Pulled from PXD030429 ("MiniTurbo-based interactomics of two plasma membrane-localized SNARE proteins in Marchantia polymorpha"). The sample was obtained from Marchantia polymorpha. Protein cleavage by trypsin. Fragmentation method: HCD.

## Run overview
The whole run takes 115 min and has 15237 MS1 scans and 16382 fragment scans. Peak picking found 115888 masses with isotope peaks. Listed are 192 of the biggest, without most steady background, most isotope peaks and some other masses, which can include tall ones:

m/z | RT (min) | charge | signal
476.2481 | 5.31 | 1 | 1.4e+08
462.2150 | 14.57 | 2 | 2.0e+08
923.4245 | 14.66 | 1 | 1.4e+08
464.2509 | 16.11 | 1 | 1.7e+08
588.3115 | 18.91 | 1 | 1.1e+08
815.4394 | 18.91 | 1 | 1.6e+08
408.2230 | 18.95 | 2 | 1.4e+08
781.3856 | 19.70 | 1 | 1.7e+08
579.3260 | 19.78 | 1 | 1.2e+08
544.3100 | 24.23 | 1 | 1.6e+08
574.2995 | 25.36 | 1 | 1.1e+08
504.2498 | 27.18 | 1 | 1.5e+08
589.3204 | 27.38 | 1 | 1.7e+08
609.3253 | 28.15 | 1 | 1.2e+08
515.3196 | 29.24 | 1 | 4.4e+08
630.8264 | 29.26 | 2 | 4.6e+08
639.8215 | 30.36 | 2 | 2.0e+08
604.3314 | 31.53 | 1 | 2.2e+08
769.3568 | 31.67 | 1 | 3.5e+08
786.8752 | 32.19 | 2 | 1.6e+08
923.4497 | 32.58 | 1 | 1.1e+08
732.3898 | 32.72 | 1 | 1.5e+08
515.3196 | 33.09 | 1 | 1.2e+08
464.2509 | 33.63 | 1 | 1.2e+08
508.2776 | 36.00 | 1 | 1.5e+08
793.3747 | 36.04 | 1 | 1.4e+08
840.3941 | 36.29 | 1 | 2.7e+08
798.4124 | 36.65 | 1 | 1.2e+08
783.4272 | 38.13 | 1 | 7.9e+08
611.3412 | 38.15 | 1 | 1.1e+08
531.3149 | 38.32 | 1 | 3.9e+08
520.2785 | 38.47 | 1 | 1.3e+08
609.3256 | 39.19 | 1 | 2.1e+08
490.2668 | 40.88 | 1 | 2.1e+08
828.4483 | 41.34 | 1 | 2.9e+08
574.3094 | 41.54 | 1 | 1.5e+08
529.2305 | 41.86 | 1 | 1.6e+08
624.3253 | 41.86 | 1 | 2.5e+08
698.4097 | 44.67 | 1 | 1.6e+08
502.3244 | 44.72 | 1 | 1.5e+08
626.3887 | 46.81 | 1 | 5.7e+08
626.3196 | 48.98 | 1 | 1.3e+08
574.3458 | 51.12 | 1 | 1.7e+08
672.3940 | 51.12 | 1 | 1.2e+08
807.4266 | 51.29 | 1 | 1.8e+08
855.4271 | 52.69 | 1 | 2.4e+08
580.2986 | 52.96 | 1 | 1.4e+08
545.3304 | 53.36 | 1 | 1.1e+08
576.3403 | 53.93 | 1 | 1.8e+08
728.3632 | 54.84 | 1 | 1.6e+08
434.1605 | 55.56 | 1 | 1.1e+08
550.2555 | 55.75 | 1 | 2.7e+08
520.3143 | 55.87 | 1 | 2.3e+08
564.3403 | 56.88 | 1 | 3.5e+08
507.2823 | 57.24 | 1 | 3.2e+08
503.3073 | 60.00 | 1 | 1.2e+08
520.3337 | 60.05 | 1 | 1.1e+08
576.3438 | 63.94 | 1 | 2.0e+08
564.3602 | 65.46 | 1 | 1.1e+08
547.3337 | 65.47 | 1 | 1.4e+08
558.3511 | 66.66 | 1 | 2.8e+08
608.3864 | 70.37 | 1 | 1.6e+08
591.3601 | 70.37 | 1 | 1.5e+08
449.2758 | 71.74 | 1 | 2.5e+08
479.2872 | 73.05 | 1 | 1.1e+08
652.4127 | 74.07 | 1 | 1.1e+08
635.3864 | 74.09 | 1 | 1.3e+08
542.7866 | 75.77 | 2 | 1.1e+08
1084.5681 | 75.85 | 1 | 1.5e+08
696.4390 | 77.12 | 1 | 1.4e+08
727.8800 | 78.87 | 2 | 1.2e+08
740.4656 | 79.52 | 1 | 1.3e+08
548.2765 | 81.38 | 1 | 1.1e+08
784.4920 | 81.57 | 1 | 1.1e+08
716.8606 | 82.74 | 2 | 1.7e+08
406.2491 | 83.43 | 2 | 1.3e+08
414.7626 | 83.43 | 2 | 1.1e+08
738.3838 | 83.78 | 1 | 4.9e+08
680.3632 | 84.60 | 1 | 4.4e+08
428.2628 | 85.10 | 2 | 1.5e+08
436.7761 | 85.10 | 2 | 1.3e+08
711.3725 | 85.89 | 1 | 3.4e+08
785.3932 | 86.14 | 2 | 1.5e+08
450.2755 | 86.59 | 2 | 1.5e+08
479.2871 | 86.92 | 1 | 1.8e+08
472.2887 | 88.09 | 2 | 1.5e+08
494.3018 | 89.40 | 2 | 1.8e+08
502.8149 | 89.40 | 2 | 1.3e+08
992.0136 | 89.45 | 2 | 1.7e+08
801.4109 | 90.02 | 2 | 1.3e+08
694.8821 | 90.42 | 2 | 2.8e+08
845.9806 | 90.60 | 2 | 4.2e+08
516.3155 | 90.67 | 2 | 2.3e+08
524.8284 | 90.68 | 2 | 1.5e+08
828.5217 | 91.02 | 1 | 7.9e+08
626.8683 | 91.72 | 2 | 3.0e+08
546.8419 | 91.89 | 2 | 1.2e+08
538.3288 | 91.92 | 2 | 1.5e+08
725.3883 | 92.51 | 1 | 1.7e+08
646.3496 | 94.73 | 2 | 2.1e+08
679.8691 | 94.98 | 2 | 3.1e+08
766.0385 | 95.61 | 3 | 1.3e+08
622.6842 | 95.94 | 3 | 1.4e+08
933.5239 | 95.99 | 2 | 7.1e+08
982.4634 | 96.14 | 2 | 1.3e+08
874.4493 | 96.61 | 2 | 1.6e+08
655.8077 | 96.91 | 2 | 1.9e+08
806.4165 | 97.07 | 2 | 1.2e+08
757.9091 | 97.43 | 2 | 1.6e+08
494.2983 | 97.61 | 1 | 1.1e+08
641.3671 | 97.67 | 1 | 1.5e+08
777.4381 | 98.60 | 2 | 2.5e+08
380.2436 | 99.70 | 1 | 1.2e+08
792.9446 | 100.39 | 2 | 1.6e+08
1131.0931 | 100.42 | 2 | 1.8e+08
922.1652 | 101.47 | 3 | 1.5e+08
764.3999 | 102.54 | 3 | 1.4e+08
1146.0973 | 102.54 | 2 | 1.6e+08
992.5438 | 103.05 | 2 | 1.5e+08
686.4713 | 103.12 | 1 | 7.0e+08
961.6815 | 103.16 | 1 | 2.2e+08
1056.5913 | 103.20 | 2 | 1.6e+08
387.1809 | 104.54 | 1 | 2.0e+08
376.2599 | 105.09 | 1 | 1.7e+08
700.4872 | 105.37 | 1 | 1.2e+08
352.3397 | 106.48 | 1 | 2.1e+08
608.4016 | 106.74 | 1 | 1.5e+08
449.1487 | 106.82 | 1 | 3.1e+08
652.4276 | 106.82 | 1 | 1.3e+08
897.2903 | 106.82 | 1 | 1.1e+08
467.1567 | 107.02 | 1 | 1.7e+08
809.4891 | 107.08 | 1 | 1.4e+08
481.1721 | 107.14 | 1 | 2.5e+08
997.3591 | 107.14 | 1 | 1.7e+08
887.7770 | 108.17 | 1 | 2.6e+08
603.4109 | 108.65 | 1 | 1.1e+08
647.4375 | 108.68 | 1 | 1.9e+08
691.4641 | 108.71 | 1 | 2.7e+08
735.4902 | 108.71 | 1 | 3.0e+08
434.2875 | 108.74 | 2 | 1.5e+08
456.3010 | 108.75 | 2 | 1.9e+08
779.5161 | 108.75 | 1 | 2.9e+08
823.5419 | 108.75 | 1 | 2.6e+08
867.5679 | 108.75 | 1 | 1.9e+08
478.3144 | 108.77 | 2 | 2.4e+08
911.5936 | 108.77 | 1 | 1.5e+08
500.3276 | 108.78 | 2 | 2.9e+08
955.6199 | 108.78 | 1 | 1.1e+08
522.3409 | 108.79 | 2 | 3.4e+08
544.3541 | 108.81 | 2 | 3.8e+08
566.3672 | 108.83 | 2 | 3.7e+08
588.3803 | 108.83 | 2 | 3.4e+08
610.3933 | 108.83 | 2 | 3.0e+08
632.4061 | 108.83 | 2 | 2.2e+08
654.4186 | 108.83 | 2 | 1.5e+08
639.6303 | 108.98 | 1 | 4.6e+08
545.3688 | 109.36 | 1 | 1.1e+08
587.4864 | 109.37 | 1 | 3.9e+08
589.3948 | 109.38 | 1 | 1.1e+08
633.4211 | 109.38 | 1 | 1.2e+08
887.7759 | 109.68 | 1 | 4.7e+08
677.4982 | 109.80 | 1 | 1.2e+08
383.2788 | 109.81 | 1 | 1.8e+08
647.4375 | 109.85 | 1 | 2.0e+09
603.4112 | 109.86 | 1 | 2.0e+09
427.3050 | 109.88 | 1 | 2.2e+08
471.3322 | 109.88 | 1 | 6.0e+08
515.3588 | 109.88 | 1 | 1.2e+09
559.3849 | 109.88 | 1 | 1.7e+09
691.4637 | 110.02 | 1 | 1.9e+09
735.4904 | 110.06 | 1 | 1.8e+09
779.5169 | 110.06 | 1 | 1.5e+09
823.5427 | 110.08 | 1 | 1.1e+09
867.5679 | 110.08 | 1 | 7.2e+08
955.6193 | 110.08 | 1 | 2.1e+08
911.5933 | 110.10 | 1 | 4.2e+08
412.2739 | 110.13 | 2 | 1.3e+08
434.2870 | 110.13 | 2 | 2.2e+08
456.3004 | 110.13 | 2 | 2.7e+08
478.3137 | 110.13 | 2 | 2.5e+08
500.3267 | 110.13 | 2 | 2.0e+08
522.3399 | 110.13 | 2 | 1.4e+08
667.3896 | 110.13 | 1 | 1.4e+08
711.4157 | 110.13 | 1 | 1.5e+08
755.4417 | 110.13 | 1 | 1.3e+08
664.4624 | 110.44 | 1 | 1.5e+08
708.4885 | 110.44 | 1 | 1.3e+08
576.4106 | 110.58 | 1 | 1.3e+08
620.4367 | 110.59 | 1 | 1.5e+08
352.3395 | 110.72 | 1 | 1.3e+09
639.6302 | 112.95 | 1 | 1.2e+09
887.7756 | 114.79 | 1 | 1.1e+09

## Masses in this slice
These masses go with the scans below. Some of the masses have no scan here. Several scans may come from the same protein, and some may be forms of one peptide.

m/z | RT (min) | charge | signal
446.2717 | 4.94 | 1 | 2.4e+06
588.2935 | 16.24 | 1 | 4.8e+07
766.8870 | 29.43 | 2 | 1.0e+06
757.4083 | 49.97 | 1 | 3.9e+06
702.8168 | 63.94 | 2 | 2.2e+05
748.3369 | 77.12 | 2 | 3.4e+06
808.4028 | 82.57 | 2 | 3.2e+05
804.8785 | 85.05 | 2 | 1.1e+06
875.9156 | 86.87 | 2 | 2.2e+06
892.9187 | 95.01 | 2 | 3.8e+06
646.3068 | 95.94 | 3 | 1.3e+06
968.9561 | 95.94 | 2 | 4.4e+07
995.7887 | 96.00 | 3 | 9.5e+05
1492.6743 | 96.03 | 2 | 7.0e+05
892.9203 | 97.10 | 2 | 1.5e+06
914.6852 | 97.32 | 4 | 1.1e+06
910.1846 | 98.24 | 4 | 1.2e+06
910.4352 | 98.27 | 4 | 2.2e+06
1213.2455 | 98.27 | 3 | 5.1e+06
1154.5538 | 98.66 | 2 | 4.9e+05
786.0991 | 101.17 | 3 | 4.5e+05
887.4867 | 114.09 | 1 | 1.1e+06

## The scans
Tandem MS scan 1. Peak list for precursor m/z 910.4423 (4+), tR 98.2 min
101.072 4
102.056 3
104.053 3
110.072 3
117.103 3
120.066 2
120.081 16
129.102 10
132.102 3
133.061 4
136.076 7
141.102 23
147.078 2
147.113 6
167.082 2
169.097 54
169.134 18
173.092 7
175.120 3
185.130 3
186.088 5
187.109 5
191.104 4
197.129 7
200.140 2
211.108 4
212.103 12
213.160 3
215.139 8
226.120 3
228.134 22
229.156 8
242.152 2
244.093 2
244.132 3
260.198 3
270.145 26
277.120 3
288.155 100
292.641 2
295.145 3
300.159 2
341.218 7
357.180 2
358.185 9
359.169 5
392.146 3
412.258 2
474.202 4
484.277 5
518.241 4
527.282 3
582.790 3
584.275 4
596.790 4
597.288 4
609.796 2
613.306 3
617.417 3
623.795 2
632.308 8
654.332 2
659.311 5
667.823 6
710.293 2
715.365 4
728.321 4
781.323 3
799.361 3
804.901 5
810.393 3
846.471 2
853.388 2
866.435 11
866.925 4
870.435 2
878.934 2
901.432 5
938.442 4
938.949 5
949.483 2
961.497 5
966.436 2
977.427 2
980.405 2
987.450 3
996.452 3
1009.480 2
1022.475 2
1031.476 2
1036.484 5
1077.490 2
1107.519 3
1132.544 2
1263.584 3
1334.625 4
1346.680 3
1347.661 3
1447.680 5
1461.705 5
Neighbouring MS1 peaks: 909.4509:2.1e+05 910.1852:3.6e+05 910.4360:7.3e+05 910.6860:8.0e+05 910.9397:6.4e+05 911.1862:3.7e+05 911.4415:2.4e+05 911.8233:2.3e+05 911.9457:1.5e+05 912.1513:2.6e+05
Assignment: VQLADKYMNEAALGDANADAIAQGNFFEDAPVPAT with an M+1 precursor (80%); alternatively VQLADKYMNEAALGDANADAIAQGN(deam)FFEDAPVPAT (5%)
Assigned peaks, taking the likeliest candidate: 101.07 [immonium Q] | 102.06 [y1-H2O] | 104.05 [immonium M] | 120.07 [y1] | 120.08 [immonium F] | 136.08 [immonium Y] | 141.10 [internal AP-CO] | 169.10 [internal AP] | 169.13 [internal PV-CO] | 173.09 [y2-H2O] | 185.13 [internal LA] | 186.09 [internal AN] | 191.10 [y2] | 197.13 [internal PV] | 200.14 [a2] | 211.11 [b2-NH3] | 228.13 [b2] | 242.15 [internal QL] | 244.09 [internal NE] | 244.13 [internal DK] | 270.15 [y3-H2O] | 277.12 [internal FE] | 288.16 [y3] | 295.15 [internal FF] | 341.22 [b3] | 357.18 [internal ALGD] | 392.15 [internal FED] | 412.26 [b4] | 484.28 [y5] | 527.28 [b5] | 596.79 [b10++] | 597.29 [b10++ iso1] | 623.80 [b11-NH3++] | 632.31 [b11++] | 659.31 [b12-NH3++] | 667.82 [b12++] | 715.37 [b13-H2O++] | 810.39 [b15++] | 938.44 [b18++] | 938.95 [b18++ iso1] | 949.48 [b8] | 987.45 [b19-NH3++] | 1022.48 [b20-H2O++] | 1031.48 [b20++] | 1263.58 [b11] | 1334.63 [b12]

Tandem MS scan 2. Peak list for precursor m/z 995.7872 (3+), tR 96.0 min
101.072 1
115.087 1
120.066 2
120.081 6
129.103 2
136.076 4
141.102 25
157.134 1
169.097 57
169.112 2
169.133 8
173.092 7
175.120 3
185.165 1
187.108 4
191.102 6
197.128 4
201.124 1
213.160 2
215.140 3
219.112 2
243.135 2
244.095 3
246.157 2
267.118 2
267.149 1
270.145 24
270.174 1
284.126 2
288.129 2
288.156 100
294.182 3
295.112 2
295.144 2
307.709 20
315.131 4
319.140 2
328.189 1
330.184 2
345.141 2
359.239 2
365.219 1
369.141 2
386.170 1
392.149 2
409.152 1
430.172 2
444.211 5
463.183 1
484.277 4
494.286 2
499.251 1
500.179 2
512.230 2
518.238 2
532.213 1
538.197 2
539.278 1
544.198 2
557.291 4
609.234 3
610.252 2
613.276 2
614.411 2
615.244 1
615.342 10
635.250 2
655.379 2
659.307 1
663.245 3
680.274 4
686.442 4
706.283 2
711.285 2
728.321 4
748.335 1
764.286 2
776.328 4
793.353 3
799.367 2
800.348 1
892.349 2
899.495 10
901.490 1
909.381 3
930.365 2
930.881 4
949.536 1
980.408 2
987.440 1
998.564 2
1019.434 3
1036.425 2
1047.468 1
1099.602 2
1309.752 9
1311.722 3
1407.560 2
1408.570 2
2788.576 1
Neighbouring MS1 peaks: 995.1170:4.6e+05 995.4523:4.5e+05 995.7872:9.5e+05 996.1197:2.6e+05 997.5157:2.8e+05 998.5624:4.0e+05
Assignment: YMNEAALGDANADAIAQGNFFEDAPVPAT with an M+2 precursor (60%); alternatively YMNEAALGDAN(deam)ADAIAQGNFFEDAPVPAT with an M+1 precursor (25%)
Assigned peaks, taking the likeliest candidate: 101.07 [immonium Q] | 120.07 [y1] | 120.08 [immonium F] | 136.08 [immonium Y] | 173.09 [y2-H2O] | 191.10 [y2] | 244.10 [internal GDA] | 267.12 [a2] | 270.15 [y3-H2O] | 284.13 [internal DAP] | 288.16 [y3] | 294.18 [internal PVP] | 295.11 [b2] | 315.13 [internal NEA] | 319.14 [internal GNF] | 365.22 [internal APVP] | 386.17 [internal NEAA] | 409.15 [b3] | 463.18 [internal FEDA] | 484.28 [y5] | 538.20 [b4] | 609.23 [b5] | 663.25 [b6-NH3] | 680.27 [b6] | 776.33 [b7-NH3] | 793.35 [b7]

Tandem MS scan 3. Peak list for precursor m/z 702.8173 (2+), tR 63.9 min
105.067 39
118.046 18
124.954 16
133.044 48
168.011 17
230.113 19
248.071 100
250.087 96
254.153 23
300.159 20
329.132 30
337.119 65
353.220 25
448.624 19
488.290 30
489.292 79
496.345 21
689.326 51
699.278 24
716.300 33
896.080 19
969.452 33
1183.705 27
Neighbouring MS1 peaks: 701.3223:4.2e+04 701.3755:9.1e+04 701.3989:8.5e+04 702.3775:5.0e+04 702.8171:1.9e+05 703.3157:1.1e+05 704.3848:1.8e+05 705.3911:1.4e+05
Assignment: AALDNAC(cam)PGVVSC(cam)A (90%)
Assigned peaks: 133.04 [immonium C(cam)] | 250.09 [y2] | 254.15 [internal PGV] | 300.16 [internal ALD] | 337.12 [y3] | 353.22 [internal PGVV] | 689.33 [y7] | 699.28 [b7-NH3] | 716.30 [b7] | 969.45 [b10]

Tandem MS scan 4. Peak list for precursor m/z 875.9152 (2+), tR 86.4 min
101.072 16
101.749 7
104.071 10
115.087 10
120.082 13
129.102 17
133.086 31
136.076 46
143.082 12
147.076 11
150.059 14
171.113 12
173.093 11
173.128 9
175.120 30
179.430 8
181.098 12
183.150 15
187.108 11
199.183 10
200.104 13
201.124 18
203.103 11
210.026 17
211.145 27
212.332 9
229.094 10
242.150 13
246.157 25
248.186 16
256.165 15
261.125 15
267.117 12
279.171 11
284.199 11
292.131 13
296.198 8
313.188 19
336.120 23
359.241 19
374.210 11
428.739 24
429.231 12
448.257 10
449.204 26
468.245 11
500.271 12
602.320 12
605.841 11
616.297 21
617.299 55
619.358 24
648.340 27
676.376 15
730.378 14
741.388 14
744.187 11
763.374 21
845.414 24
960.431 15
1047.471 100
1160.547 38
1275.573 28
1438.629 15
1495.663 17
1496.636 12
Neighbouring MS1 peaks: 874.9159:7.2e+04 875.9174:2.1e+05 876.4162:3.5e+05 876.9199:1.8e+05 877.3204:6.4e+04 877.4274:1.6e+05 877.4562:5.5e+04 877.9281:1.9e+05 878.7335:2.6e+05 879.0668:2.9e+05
Assignment: AALGYDISDDQQDIAR (99%)
Assigned peaks: 101.07 [immonium Q] | 115.09 [a2] | 136.08 [immonium Y] | 143.08 [b2] | 175.12 [y1] | 242.15 [internal ALG] | 246.16 [y2] | 256.17 [b3] | 313.19 [b4] | 336.12 [internal GYD] | 359.24 [y3] | 449.20 [internal LGYD] | 602.32 [y5] | 730.38 [y6] | 845.41 [y7] | 960.43 [y8] | 1047.47 [y9] | 1160.55 [y10] | 1275.57 [y11] | 1438.63 [y12] | 1495.66 [y13]

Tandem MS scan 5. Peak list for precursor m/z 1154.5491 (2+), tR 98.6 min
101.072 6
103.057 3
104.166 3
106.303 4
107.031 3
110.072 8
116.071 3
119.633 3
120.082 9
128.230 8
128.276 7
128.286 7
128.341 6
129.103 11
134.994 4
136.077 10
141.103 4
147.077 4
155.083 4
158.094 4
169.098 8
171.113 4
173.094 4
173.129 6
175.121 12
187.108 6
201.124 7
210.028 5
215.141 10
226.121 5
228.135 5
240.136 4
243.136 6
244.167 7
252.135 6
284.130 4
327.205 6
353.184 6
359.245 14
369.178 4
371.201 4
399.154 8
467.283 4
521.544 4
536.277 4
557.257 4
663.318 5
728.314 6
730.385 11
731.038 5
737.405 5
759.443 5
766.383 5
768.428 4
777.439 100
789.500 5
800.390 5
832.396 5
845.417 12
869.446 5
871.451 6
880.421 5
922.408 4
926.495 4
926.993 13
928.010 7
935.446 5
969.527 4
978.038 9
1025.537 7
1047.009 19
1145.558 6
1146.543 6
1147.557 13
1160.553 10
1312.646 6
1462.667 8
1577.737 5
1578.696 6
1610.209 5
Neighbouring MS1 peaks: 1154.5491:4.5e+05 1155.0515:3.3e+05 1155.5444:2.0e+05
Assignment: VDRWAALGYDISDDQQDIAR with an M+1 precursor (75%)
Assigned peaks: 101.07 [immonium Q] | 136.08 [immonium Y] | 158.09 [y1-NH3] | 175.12 [y1] | 187.11 [a2] | 359.25 [y3] | 371.20 [b3] | 730.39 [y6] | 845.42 [y7] | 869.45 [b8] | 1047.01 [y18++] | 1145.56 [precursor-NH3++] | 1147.56 [b10] | 1160.55 [y10] | 1462.67 [b13] | 1577.74 [b14]

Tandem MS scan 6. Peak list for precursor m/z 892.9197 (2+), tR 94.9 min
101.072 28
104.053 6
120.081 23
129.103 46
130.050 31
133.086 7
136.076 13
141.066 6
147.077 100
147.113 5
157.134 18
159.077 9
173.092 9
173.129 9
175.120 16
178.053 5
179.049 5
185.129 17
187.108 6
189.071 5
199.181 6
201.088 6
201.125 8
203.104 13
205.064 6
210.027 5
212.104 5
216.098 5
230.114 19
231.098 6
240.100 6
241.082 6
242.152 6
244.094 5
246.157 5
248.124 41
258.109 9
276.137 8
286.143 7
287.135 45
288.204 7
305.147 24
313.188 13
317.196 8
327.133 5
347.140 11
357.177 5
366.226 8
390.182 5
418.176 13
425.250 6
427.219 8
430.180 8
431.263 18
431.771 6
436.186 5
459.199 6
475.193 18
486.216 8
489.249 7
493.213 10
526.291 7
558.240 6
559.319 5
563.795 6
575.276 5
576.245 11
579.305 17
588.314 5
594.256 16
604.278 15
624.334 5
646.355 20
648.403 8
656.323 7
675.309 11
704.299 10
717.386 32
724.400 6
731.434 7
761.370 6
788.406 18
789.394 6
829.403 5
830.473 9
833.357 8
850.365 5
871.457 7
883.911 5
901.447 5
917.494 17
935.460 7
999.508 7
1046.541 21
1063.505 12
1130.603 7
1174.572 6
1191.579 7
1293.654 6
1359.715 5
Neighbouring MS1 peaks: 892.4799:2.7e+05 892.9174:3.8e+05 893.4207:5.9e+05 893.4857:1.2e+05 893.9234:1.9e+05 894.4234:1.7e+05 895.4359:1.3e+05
Assignment: GKGM(ox)VDALFQGATGMGTQ (99%)
Assigned peaks: 101.07 [immonium Q] | 104.05 [immonium M] | 120.08 [immonium F] | 130.05 [y1-NH3] | 141.07 [internal TG-H2O] | 147.08 [y1] | 157.13 [internal AL-CO] | 159.08 [internal TG] | 173.09 [internal AT] | 185.13 [internal AL] | 189.07 [internal GM] | 205.06 [internal GM(ox)] | 230.11 [y2-H2O] | 231.10 [y2-NH3] | 248.12 [y2] | 276.14 [internal FQ] | 286.14 [internal VDA] | 287.14 [y3-H2O] | 305.15 [y3] | 347.14 [internal TGMG] | 390.18 [b4] | 418.18 [y4-H2O] | 425.25 [b5-CH4SO] | 436.19 [y4] | 475.19 [y5-H2O] | 489.25 [b5] | 493.21 [y5] | 576.25 [y6-H2O] | 594.26 [y6] | 604.28 [b6] | 675.31 [b7] | 704.30 [y8-H2O] | 724.40 [b8-CH4SO] | 788.41 [b8] | 833.36 [y9-NH3] | 850.37 [y9] | 883.91 [precursor-H2O++] | 935.46 [b9] | 1063.51 [b10] | 1174.57 [b12-NH3] | 1191.58 [b12]

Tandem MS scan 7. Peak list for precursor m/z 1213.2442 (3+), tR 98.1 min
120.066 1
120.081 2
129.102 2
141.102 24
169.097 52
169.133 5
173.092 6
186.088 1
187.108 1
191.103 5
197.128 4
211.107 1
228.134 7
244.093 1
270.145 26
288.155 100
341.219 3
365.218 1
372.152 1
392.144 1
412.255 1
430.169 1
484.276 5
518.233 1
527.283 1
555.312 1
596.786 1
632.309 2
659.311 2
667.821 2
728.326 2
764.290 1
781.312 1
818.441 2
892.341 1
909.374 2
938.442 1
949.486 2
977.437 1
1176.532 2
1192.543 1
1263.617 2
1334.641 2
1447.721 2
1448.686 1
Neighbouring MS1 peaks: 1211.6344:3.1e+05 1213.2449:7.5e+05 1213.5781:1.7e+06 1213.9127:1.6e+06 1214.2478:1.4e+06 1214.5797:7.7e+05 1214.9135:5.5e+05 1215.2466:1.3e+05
Assignment: VQLADKYMNEAALGDANADAIAQGNFFEDAPVPAT (90%)
Assigned peaks: 120.07 [y1] | 120.08 [immonium F] | 141.10 [internal AP-CO] | 169.10 [internal AP] | 169.13 [internal PV-CO] | 173.09 [y2-H2O] | 186.09 [internal AN] | 191.10 [y2] | 197.13 [internal PV] | 211.11 [b2-NH3] | 228.13 [b2] | 244.09 [internal NE] | 270.15 [y3-H2O] | 288.16 [y3] | 341.22 [b3] | 365.22 [internal APVP] | 372.15 [internal DANA] | 392.14 [internal FED] | 412.26 [b4] | 484.28 [y5] | 527.28 [b5] | 555.31 [y6] | 596.79 [b10++] | 632.31 [b11++] | 659.31 [b12-NH3++] | 667.82 [b12++] | 818.44 [b7] | 938.44 [b18++] | 949.49 [b8] | 1334.64 [b12] | 1447.72 [b13]

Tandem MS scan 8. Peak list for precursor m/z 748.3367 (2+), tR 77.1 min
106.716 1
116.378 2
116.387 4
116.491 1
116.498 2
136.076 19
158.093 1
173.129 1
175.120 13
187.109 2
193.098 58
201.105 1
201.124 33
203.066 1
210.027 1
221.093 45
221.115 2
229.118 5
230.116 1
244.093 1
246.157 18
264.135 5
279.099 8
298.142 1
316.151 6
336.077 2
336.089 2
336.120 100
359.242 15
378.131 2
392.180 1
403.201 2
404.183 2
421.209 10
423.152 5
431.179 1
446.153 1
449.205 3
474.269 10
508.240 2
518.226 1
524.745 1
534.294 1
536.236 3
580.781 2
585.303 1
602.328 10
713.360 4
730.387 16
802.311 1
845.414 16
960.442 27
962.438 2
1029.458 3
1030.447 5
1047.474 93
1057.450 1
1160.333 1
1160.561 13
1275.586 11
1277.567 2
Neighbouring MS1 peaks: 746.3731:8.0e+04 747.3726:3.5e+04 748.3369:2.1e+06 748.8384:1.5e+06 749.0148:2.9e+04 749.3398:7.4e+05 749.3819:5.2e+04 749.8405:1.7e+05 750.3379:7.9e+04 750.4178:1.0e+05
Compared with scan 4, the neutral mass is about 255.16 Da lighter. Shared peaks include scan 4's y3, y5, y6, y7, y8, y9, y10 and y11.
Assignment: GYDISDDQQDIAR (99%)
Assigned peaks: 136.08 [immonium Y] | 158.09 [y1-NH3] | 173.13 [internal IS-CO] | 175.12 [y1] | 193.10 [a2] | 201.12 [internal IS] | 203.07 [internal SD] | 221.09 [b2] | 229.12 [internal DI] | 244.09 [internal DQ] | 246.16 [y2] | 279.10 [internal YD] | 298.14 [internal DIS-H2O] | 316.15 [internal DIS] | 336.12 [b3] | 359.24 [y3] | 392.18 [internal YDI] | 421.21 [a4] | 431.18 [internal DISD] | 446.15 [internal SDDQ] | 449.21 [b4] | 474.27 [y4] | 508.24 [a5] | 518.23 [b5-H2O] | 536.24 [b5] | 580.78 [y10++] | 585.30 [y5-NH3] | 602.33 [y5] | 713.36 [y6-NH3] | 730.39 [y6] | 845.41 [y7] | 960.44 [y8] | 1029.46 [y9-H2O] | 1030.45 [y9-NH3] | 1047.47 [y9] | 1160.56 [y10] | 1275.59 [y11]

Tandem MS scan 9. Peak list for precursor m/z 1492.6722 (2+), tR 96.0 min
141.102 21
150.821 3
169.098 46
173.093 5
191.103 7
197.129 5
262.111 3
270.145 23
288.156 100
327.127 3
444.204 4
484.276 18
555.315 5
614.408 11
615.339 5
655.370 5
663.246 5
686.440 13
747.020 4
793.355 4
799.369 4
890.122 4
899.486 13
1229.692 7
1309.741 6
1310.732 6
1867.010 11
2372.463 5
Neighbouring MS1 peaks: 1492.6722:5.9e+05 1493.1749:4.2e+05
Assignment: YMNEAALGDANADAIAQGNFFEDAPVPAT with an M+1 precursor (30%); alternatively YMNEAALGDANADAIAQGN(deam)FFEDAPVPAT (15%); alternatively YMNEAALGDAN(deam)ADAIAQGNFFEDAPVPAT (15%)
Assigned peaks, taking the likeliest candidate: 141.10 [internal AP-CO] | 169.10 [internal AP] | 173.09 [y2-H2O] | 191.10 [y2] | 197.13 [internal PV] | 270.15 [y3-H2O] | 288.16 [y3] | 484.28 [y5] | 555.32 [y6] | 663.25 [b6-NH3] | 793.36 [b7]

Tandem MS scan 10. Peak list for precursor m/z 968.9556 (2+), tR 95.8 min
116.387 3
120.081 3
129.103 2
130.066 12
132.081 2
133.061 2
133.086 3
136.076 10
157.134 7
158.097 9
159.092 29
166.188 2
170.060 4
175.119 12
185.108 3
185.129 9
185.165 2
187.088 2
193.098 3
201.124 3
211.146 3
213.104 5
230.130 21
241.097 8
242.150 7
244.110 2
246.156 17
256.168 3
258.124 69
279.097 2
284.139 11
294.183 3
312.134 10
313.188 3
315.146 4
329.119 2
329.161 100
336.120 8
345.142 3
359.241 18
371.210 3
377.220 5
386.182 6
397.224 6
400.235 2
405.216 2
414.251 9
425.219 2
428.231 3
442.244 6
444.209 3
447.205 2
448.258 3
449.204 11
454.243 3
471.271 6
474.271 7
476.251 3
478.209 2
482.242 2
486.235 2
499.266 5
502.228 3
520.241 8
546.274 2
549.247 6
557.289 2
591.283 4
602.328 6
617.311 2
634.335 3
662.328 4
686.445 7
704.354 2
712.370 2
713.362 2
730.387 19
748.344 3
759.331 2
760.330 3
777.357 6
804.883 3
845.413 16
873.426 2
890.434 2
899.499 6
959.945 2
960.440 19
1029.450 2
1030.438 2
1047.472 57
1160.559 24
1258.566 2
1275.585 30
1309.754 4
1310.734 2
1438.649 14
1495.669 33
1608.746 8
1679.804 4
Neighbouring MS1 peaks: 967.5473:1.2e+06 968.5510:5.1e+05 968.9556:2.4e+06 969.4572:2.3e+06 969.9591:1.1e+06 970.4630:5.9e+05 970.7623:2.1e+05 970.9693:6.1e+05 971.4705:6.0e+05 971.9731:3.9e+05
Against scan 4, the neutral mass is about 186.08 Da heavier. Shared peaks include scan 4's y6, y7, y8, y9, y10, y11, y12 and y13. Moved by the same mass: scan 4's b2 to 329.16 (b3 here), b3 to 442.24 (b4 here), b4 to 499.27 (b5 here).
Assignment: WAALGYDISDDQQDIAR (99%)
Assigned peaks: 136.08 [immonium Y] | 157.13 [internal AL-CO] | 159.09 [immonium W] | 175.12 [y1] | 185.13 [internal AL] | 201.12 [internal IS] | 230.13 [a2] | 242.15 [internal ALG] | 246.16 [y2] | 256.17 [internal AAL] | 258.12 [b2] | 279.10 [internal YD] | 313.19 [internal AALG] | 329.16 [b3] | 336.12 [internal GYD] | 359.24 [y3] | 405.22 [internal ALGY] | 414.25 [a4] | 442.24 [b4] | 449.20 [internal LGYD] | 471.27 [a5] | 474.27 [y4] | 499.27 [b5] | 602.33 [y5] | 634.34 [a6] | 662.33 [b6] | 712.37 [y6-H2O] | 713.36 [y6-NH3] | 730.39 [y6] | 748.34 [y13++] | 777.36 [b7] | 804.88 [y14++] | 845.41 [y7] | 890.43 [b8] | 959.95 [precursor-H2O++] | 960.44 [y8] | 1030.44 [y9-NH3] | 1047.47 [y9] | 1160.56 [y10] | 1258.57 [y11-NH3] | 1275.59 [y11] | 1438.65 [y12] | 1495.67 [y13] | 1608.75 [y14] | 1679.80 [y15]

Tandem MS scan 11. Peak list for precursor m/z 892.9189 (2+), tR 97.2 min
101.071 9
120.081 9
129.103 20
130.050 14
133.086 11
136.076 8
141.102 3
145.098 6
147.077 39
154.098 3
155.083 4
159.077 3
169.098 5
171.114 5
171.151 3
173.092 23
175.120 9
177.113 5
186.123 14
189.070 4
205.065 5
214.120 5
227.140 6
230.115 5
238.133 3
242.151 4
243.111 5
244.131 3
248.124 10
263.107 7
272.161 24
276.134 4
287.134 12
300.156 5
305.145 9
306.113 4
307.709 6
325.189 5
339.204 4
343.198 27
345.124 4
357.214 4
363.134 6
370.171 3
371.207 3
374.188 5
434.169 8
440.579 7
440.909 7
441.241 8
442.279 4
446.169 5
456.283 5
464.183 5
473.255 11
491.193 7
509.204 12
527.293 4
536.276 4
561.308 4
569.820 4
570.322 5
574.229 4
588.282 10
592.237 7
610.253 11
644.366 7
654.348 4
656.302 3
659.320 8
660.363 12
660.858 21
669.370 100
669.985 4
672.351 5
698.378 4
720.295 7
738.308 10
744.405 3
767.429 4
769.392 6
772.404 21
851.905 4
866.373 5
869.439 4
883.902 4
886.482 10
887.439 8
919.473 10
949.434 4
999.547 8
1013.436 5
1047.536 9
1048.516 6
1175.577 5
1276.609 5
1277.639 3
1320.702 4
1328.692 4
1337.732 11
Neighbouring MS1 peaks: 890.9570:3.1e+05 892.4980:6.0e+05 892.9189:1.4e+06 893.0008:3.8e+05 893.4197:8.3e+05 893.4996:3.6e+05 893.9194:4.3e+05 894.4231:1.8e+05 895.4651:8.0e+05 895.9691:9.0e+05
Same precursor as scan 6, but 2 min later. A modification may sit on another residue here, which would move the fragments between the two sites. Shared peaks include scan 6's y1, y2 and y3.
Assignment: GKGMVDALFQGATGM(ox)GTQ (99%)
Assigned peaks: 101.07 [immonium Q] | 120.08 [immonium F] | 130.05 [y1-NH3] | 147.08 [y1] | 169.10 [b2-NH3] | 186.12 [b2] | 230.12 [y2-H2O] | 248.12 [y2] | 287.13 [y3-H2O] | 300.16 [internal DAL] | 305.15 [y3] | 306.11 [internal TGM(ox)] | 363.13 [internal TGM(ox)G] | 374.19 [b4] | 434.17 [y4-H2O] | 473.26 [b5] | 491.19 [y5-H2O] | 509.20 [y5] | 588.28 [b6] | 592.24 [y6-H2O] | 610.25 [y6] | 659.32 [b7] | 720.30 [y8-H2O] | 738.31 [y8] | 744.41 [a8] | 772.40 [b8] | 866.37 [y9] | 919.47 [b9] | 949.43 [y10-CH4SO] | 1013.44 [y10] | 1047.54 [b10] | 1175.58 [b12]

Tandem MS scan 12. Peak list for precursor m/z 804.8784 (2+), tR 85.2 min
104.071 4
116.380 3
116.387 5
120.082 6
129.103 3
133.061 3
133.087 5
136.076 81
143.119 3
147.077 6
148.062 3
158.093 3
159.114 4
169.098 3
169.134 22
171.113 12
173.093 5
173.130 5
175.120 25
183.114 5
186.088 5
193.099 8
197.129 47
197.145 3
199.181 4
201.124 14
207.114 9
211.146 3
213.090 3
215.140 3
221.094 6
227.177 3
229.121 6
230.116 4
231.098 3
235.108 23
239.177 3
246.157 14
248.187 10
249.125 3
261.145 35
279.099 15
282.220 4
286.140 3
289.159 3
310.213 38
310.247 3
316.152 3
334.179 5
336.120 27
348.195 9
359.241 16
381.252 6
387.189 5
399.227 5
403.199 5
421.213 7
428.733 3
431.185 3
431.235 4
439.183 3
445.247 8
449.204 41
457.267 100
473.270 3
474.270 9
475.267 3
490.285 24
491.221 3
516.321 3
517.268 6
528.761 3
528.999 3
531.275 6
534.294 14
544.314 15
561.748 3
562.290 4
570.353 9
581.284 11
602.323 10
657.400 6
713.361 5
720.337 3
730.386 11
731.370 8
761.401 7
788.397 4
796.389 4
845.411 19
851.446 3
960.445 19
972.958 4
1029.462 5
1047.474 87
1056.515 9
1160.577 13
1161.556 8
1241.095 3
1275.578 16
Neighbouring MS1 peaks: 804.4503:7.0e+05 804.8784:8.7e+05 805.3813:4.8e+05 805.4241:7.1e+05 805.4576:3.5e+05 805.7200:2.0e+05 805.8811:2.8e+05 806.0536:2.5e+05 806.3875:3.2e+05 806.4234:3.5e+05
Against scan 8, this peptide measures about 113.08 Da heavier. Recurring here: that scan's y3, y4, y5, y6, y7, y8, y9 and y11. Shifted by that mass: that scan's b2 to 334.18 (b3 here), b3 to 449.20 (b4 here), b4 to 562.29 (b5 here).
Assignment: LGYDISDDQQDIAR (99%)
Assigned peaks: 136.08 [immonium Y] | 143.12 [a2] | 158.09 [y1-NH3] | 171.11 [b2] | 175.12 [y1] | 246.16 [y2] | 316.15 [internal DIS] | 334.18 [b3] | 336.12 [internal GYD] | 359.24 [y3] | 449.20 [b4] | 474.27 [y4] | 534.29 [a5] | 562.29 [b5] | 602.32 [y5] | 713.36 [y6-NH3] | 730.39 [y6] | 845.41 [y7] | 960.45 [y8] | 1029.46 [y9-H2O] | 1047.47 [y9] | 1275.58 [y11]

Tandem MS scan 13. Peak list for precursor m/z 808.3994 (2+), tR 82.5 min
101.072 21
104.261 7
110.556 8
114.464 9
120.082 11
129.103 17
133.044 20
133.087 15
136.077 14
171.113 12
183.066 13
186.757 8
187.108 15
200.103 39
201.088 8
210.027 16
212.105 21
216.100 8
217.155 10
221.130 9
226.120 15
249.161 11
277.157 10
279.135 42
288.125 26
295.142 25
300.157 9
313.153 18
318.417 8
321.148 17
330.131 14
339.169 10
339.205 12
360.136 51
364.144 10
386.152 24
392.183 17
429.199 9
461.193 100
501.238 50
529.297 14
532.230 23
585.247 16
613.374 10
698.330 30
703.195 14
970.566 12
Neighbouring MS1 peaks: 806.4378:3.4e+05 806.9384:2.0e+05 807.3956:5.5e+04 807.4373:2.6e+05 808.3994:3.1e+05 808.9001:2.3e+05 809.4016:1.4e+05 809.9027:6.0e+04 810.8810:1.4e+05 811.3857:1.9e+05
Assignment: AQC(cam)PQIFQNPNTVV (85%)
Assigned peaks: 101.07 [immonium Q] | 120.08 [immonium F] | 133.04 [immonium C(cam)] | 200.10 [b2] | 217.16 [y2] | 360.14 [b3] | 529.30 [y5] | 585.25 [b5] | 698.33 [b6]

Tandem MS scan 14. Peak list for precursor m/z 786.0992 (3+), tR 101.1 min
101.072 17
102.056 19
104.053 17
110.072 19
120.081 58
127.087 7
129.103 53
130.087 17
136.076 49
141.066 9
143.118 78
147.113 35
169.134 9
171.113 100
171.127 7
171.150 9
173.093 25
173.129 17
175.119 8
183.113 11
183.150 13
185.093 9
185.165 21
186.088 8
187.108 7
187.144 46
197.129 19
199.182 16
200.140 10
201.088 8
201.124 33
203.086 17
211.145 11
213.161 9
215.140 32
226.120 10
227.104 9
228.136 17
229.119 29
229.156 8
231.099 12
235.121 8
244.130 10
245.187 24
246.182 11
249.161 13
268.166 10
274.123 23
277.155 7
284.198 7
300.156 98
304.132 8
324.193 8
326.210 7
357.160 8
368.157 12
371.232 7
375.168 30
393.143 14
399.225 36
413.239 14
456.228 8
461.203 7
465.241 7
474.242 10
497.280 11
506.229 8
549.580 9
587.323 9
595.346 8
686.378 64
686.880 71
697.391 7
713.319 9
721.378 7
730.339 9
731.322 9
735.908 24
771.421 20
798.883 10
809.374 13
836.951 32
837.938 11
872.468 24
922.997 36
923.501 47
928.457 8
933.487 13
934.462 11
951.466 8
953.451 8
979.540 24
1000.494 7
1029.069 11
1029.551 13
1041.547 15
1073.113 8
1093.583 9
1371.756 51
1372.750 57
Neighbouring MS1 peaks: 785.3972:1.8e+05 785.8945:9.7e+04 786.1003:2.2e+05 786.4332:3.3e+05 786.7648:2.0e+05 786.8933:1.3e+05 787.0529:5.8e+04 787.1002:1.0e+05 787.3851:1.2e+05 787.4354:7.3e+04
Assignment: AVEVLTAMAVPVELSDRESLVK (99%)
Assigned peaks: 102.06 [immonium E] | 104.05 [immonium M] | 129.10 [y1-H2O] | 130.09 [y1-NH3] | 143.12 [a2] | 147.11 [y1] | 171.11 [b2] | 215.14 [y4-NH3++] | 229.16 [y2-NH3] | 246.18 [y2] | 268.17 [internal AVP] | 274.12 [internal AMA] | 300.16 [b3] | 304.13 [internal TAM] | 371.23 [a4] | 375.17 [internal TAMA] | 399.23 [b4] | 595.35 [b6-H2O] | 686.38 [y12++] | 686.88 [y12++ iso1] | 735.91 [y13++] | 771.42 [y14++] | 836.95 [y15++] | 872.47 [y16++] | 923.00 [y17++] | 923.50 [y17++ iso1] | 933.49 [y8] | 979.54 [y18++] | 1029.07 [y19++] | 1029.55 [y9-NH3] | 1093.58 [y20++] | 1371.76 [y12] | 1372.75 [y12 iso1]

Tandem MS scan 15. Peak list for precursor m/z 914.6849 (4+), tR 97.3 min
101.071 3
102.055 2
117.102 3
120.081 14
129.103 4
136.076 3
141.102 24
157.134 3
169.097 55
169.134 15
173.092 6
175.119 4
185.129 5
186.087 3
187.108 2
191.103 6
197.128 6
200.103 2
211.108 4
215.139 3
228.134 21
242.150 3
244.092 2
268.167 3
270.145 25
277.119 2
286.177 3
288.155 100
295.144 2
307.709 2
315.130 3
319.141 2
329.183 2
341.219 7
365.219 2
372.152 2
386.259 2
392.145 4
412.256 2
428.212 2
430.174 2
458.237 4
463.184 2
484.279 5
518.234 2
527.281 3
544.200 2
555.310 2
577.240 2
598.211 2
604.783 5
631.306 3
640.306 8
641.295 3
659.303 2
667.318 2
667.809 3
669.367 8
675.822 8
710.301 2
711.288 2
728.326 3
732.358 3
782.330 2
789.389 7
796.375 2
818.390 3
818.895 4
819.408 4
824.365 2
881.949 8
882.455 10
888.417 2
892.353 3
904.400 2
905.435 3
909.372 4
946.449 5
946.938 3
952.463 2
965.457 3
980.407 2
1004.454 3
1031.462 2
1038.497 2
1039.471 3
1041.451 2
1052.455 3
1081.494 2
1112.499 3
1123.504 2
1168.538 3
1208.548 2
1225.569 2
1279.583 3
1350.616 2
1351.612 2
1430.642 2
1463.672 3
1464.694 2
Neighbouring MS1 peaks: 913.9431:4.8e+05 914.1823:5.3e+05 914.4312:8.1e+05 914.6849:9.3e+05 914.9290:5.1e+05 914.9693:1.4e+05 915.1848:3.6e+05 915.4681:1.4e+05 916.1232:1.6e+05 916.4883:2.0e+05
Assignment: VQLADKYM(ox)NEAALGDANADAIAQGNFFEDAPVPAT with an M+2 precursor (95%)
Assigned peaks: 101.07 [immonium Q] | 102.06 [y1-H2O] | 120.08 [immonium F] | 136.08 [immonium Y] | 141.10 [internal AP-CO] | 157.13 [internal LA-CO] | 169.10 [internal AP] | 169.13 [internal PV-CO] | 173.09 [y2-H2O] | 185.13 [internal LA] | 186.09 [internal AN] | 191.10 [y2] | 197.13 [internal PV] | 200.10 [internal AQ] | 211.11 [b2-NH3] | 228.13 [b2] | 242.15 [internal QL] | 244.09 [internal NE] | 268.17 [internal APV] | 270.15 [y3-H2O] | 277.12 [internal FE] | 288.16 [y3] | 295.14 [internal FF] | 315.13 [internal NEA] | 319.14 [internal GNF] | 341.22 [b3] | 365.22 [internal APVP] | 372.15 [internal DANA] | 392.15 [internal FED] | 412.26 [b4] | 428.21 [internal QLAD] | 463.18 [internal FEDA] | 484.28 [y5] | 527.28 [b5] | 555.31 [y6] | 604.78 [b10++] | 631.31 [b11-H2O++] | 640.31 [b11++] | 667.32 [b12-NH3++] | 675.82 [b12++] | 732.36 [b13++] | 818.39 [b15++] | 818.90 [b15++ iso1] | 946.45 [y9] | 965.46 [b8] | 1039.47 [b20++] | 1208.55 [b10] | 1279.58 [b11] | 1350.62 [b12] | 1351.61 [b12 iso1] | 1463.67 [y14]

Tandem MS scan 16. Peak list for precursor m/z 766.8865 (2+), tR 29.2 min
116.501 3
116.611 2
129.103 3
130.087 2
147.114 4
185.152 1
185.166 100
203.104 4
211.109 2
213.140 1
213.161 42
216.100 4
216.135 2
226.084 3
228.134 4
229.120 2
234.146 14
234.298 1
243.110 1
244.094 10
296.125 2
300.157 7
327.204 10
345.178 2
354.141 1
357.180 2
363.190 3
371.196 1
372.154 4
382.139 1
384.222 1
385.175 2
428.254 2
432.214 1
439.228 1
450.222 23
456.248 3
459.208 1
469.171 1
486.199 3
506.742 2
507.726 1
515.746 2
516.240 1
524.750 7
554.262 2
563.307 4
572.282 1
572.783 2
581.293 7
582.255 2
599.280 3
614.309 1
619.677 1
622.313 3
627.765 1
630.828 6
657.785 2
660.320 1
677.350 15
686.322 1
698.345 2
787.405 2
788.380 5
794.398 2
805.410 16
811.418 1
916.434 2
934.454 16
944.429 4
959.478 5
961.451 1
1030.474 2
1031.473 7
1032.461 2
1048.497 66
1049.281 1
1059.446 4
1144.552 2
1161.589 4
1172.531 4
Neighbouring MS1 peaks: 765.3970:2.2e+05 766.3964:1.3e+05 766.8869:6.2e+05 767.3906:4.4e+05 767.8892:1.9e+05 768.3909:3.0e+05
Assignment: no reliable match

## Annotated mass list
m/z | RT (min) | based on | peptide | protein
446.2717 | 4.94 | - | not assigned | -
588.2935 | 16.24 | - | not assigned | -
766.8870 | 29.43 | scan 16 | not assigned | -
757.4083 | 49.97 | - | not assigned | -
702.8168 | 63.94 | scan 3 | AALDNAC(cam)PGVVSC(cam)A | Peroxidase (A0A176VQ06)
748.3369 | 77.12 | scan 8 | GYDISDDQQDIAR | Ribulose bisphosphate carboxylase/oxygenase activase, chloroplastic (A0A176WIP6)
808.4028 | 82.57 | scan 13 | AQC(cam)PQIFQNPNTVV | Peroxidase (A0A176VQ06)
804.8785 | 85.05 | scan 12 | LGYDISDDQQDIAR | Ribulose bisphosphate carboxylase/oxygenase activase, chloroplastic (A0A176WIP6)
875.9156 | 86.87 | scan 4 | AALGYDISDDQQDIAR | Ribulose bisphosphate carboxylase/oxygenase activase, chloroplastic (A0A176WIP6)
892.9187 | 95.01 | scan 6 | GKGM(ox)VDALFQGATGMGTQ | Ribulose bisphosphate carboxylase/oxygenase activase, chloroplastic (A0A176WIP6)
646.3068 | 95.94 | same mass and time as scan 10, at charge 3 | WAALGYDISDDQQDIAR | Ribulose bisphosphate carboxylase/oxygenase activase, chloroplastic (A0A176WIP6)
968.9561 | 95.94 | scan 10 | WAALGYDISDDQQDIAR | Ribulose bisphosphate carboxylase/oxygenase activase, chloroplastic (A0A176WIP6)
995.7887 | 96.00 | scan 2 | YMNEAALGDANADAIAQGNFFEDAPVPAT with an M+2 precursor (uncertain) | a variant or close relative of Ribulose bisphosphate carboxylase/oxygenase activase, chloroplastic (A0A176WIP6)
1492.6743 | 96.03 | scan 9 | YMNEAALGDANADAIAQGNFFEDAPVPAT with an M+1 precursor (only a guess) | a variant or close relative of Ribulose bisphosphate carboxylase/oxygenase activase, chloroplastic (A0A176WIP6), if the peptide is right
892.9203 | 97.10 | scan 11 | GKGMVDALFQGATGM(ox)GTQ | Ribulose bisphosphate carboxylase/oxygenase activase, chloroplastic (A0A176WIP6)
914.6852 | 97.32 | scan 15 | VQLADKYM(ox)NEAALGDANADAIAQGNFFEDAPVPAT with an M+2 precursor | a variant or close relative of Ribulose bisphosphate carboxylase/oxygenase activase, chloroplastic (A0A176WIP6)
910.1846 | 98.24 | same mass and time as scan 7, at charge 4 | VQLADKYMNEAALGDANADAIAQGNFFEDAPVPAT | a variant or close relative of Ribulose bisphosphate carboxylase/oxygenase activase, chloroplastic (A0A176WIP6)
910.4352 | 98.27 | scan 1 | VQLADKYMNEAALGDANADAIAQGNFFEDAPVPAT with an M+1 precursor (uncertain) | a variant or close relative of Ribulose bisphosphate carboxylase/oxygenase activase, chloroplastic (A0A176WIP6)
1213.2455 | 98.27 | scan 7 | VQLADKYMNEAALGDANADAIAQGNFFEDAPVPAT | a variant or close relative of Ribulose bisphosphate carboxylase/oxygenase activase, chloroplastic (A0A176WIP6)
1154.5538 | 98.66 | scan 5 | VDRWAALGYDISDDQQDIAR with an M+1 precursor (uncertain) | Ribulose bisphosphate carboxylase/oxygenase activase, chloroplastic (A0A176WIP6), if the peptide is right
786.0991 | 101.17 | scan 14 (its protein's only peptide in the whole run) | AVEVLTAMAVPVELSDRESLVK | T-complex protein 1 subunit delta (A0A176WLU2) (rests on one peptide)
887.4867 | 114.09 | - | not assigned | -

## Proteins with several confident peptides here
- Scans 1, 2, 4, 6, 7, 8, 10, 11, 12 and 15: 7 peptides of Ribulose bisphosphate carboxylase/oxygenase activase, chloroplastic (AXG93_3242s1460, A0A176WIP6) or of its close relatives. Scans 5 and 9 may belong here too.
- Scans 3 and 13: 2 peptides of Peroxidase (AXG93_2318s1390, A0A176VQ06). These scans cover residues 114-127 and 232-245 of its 328 residues.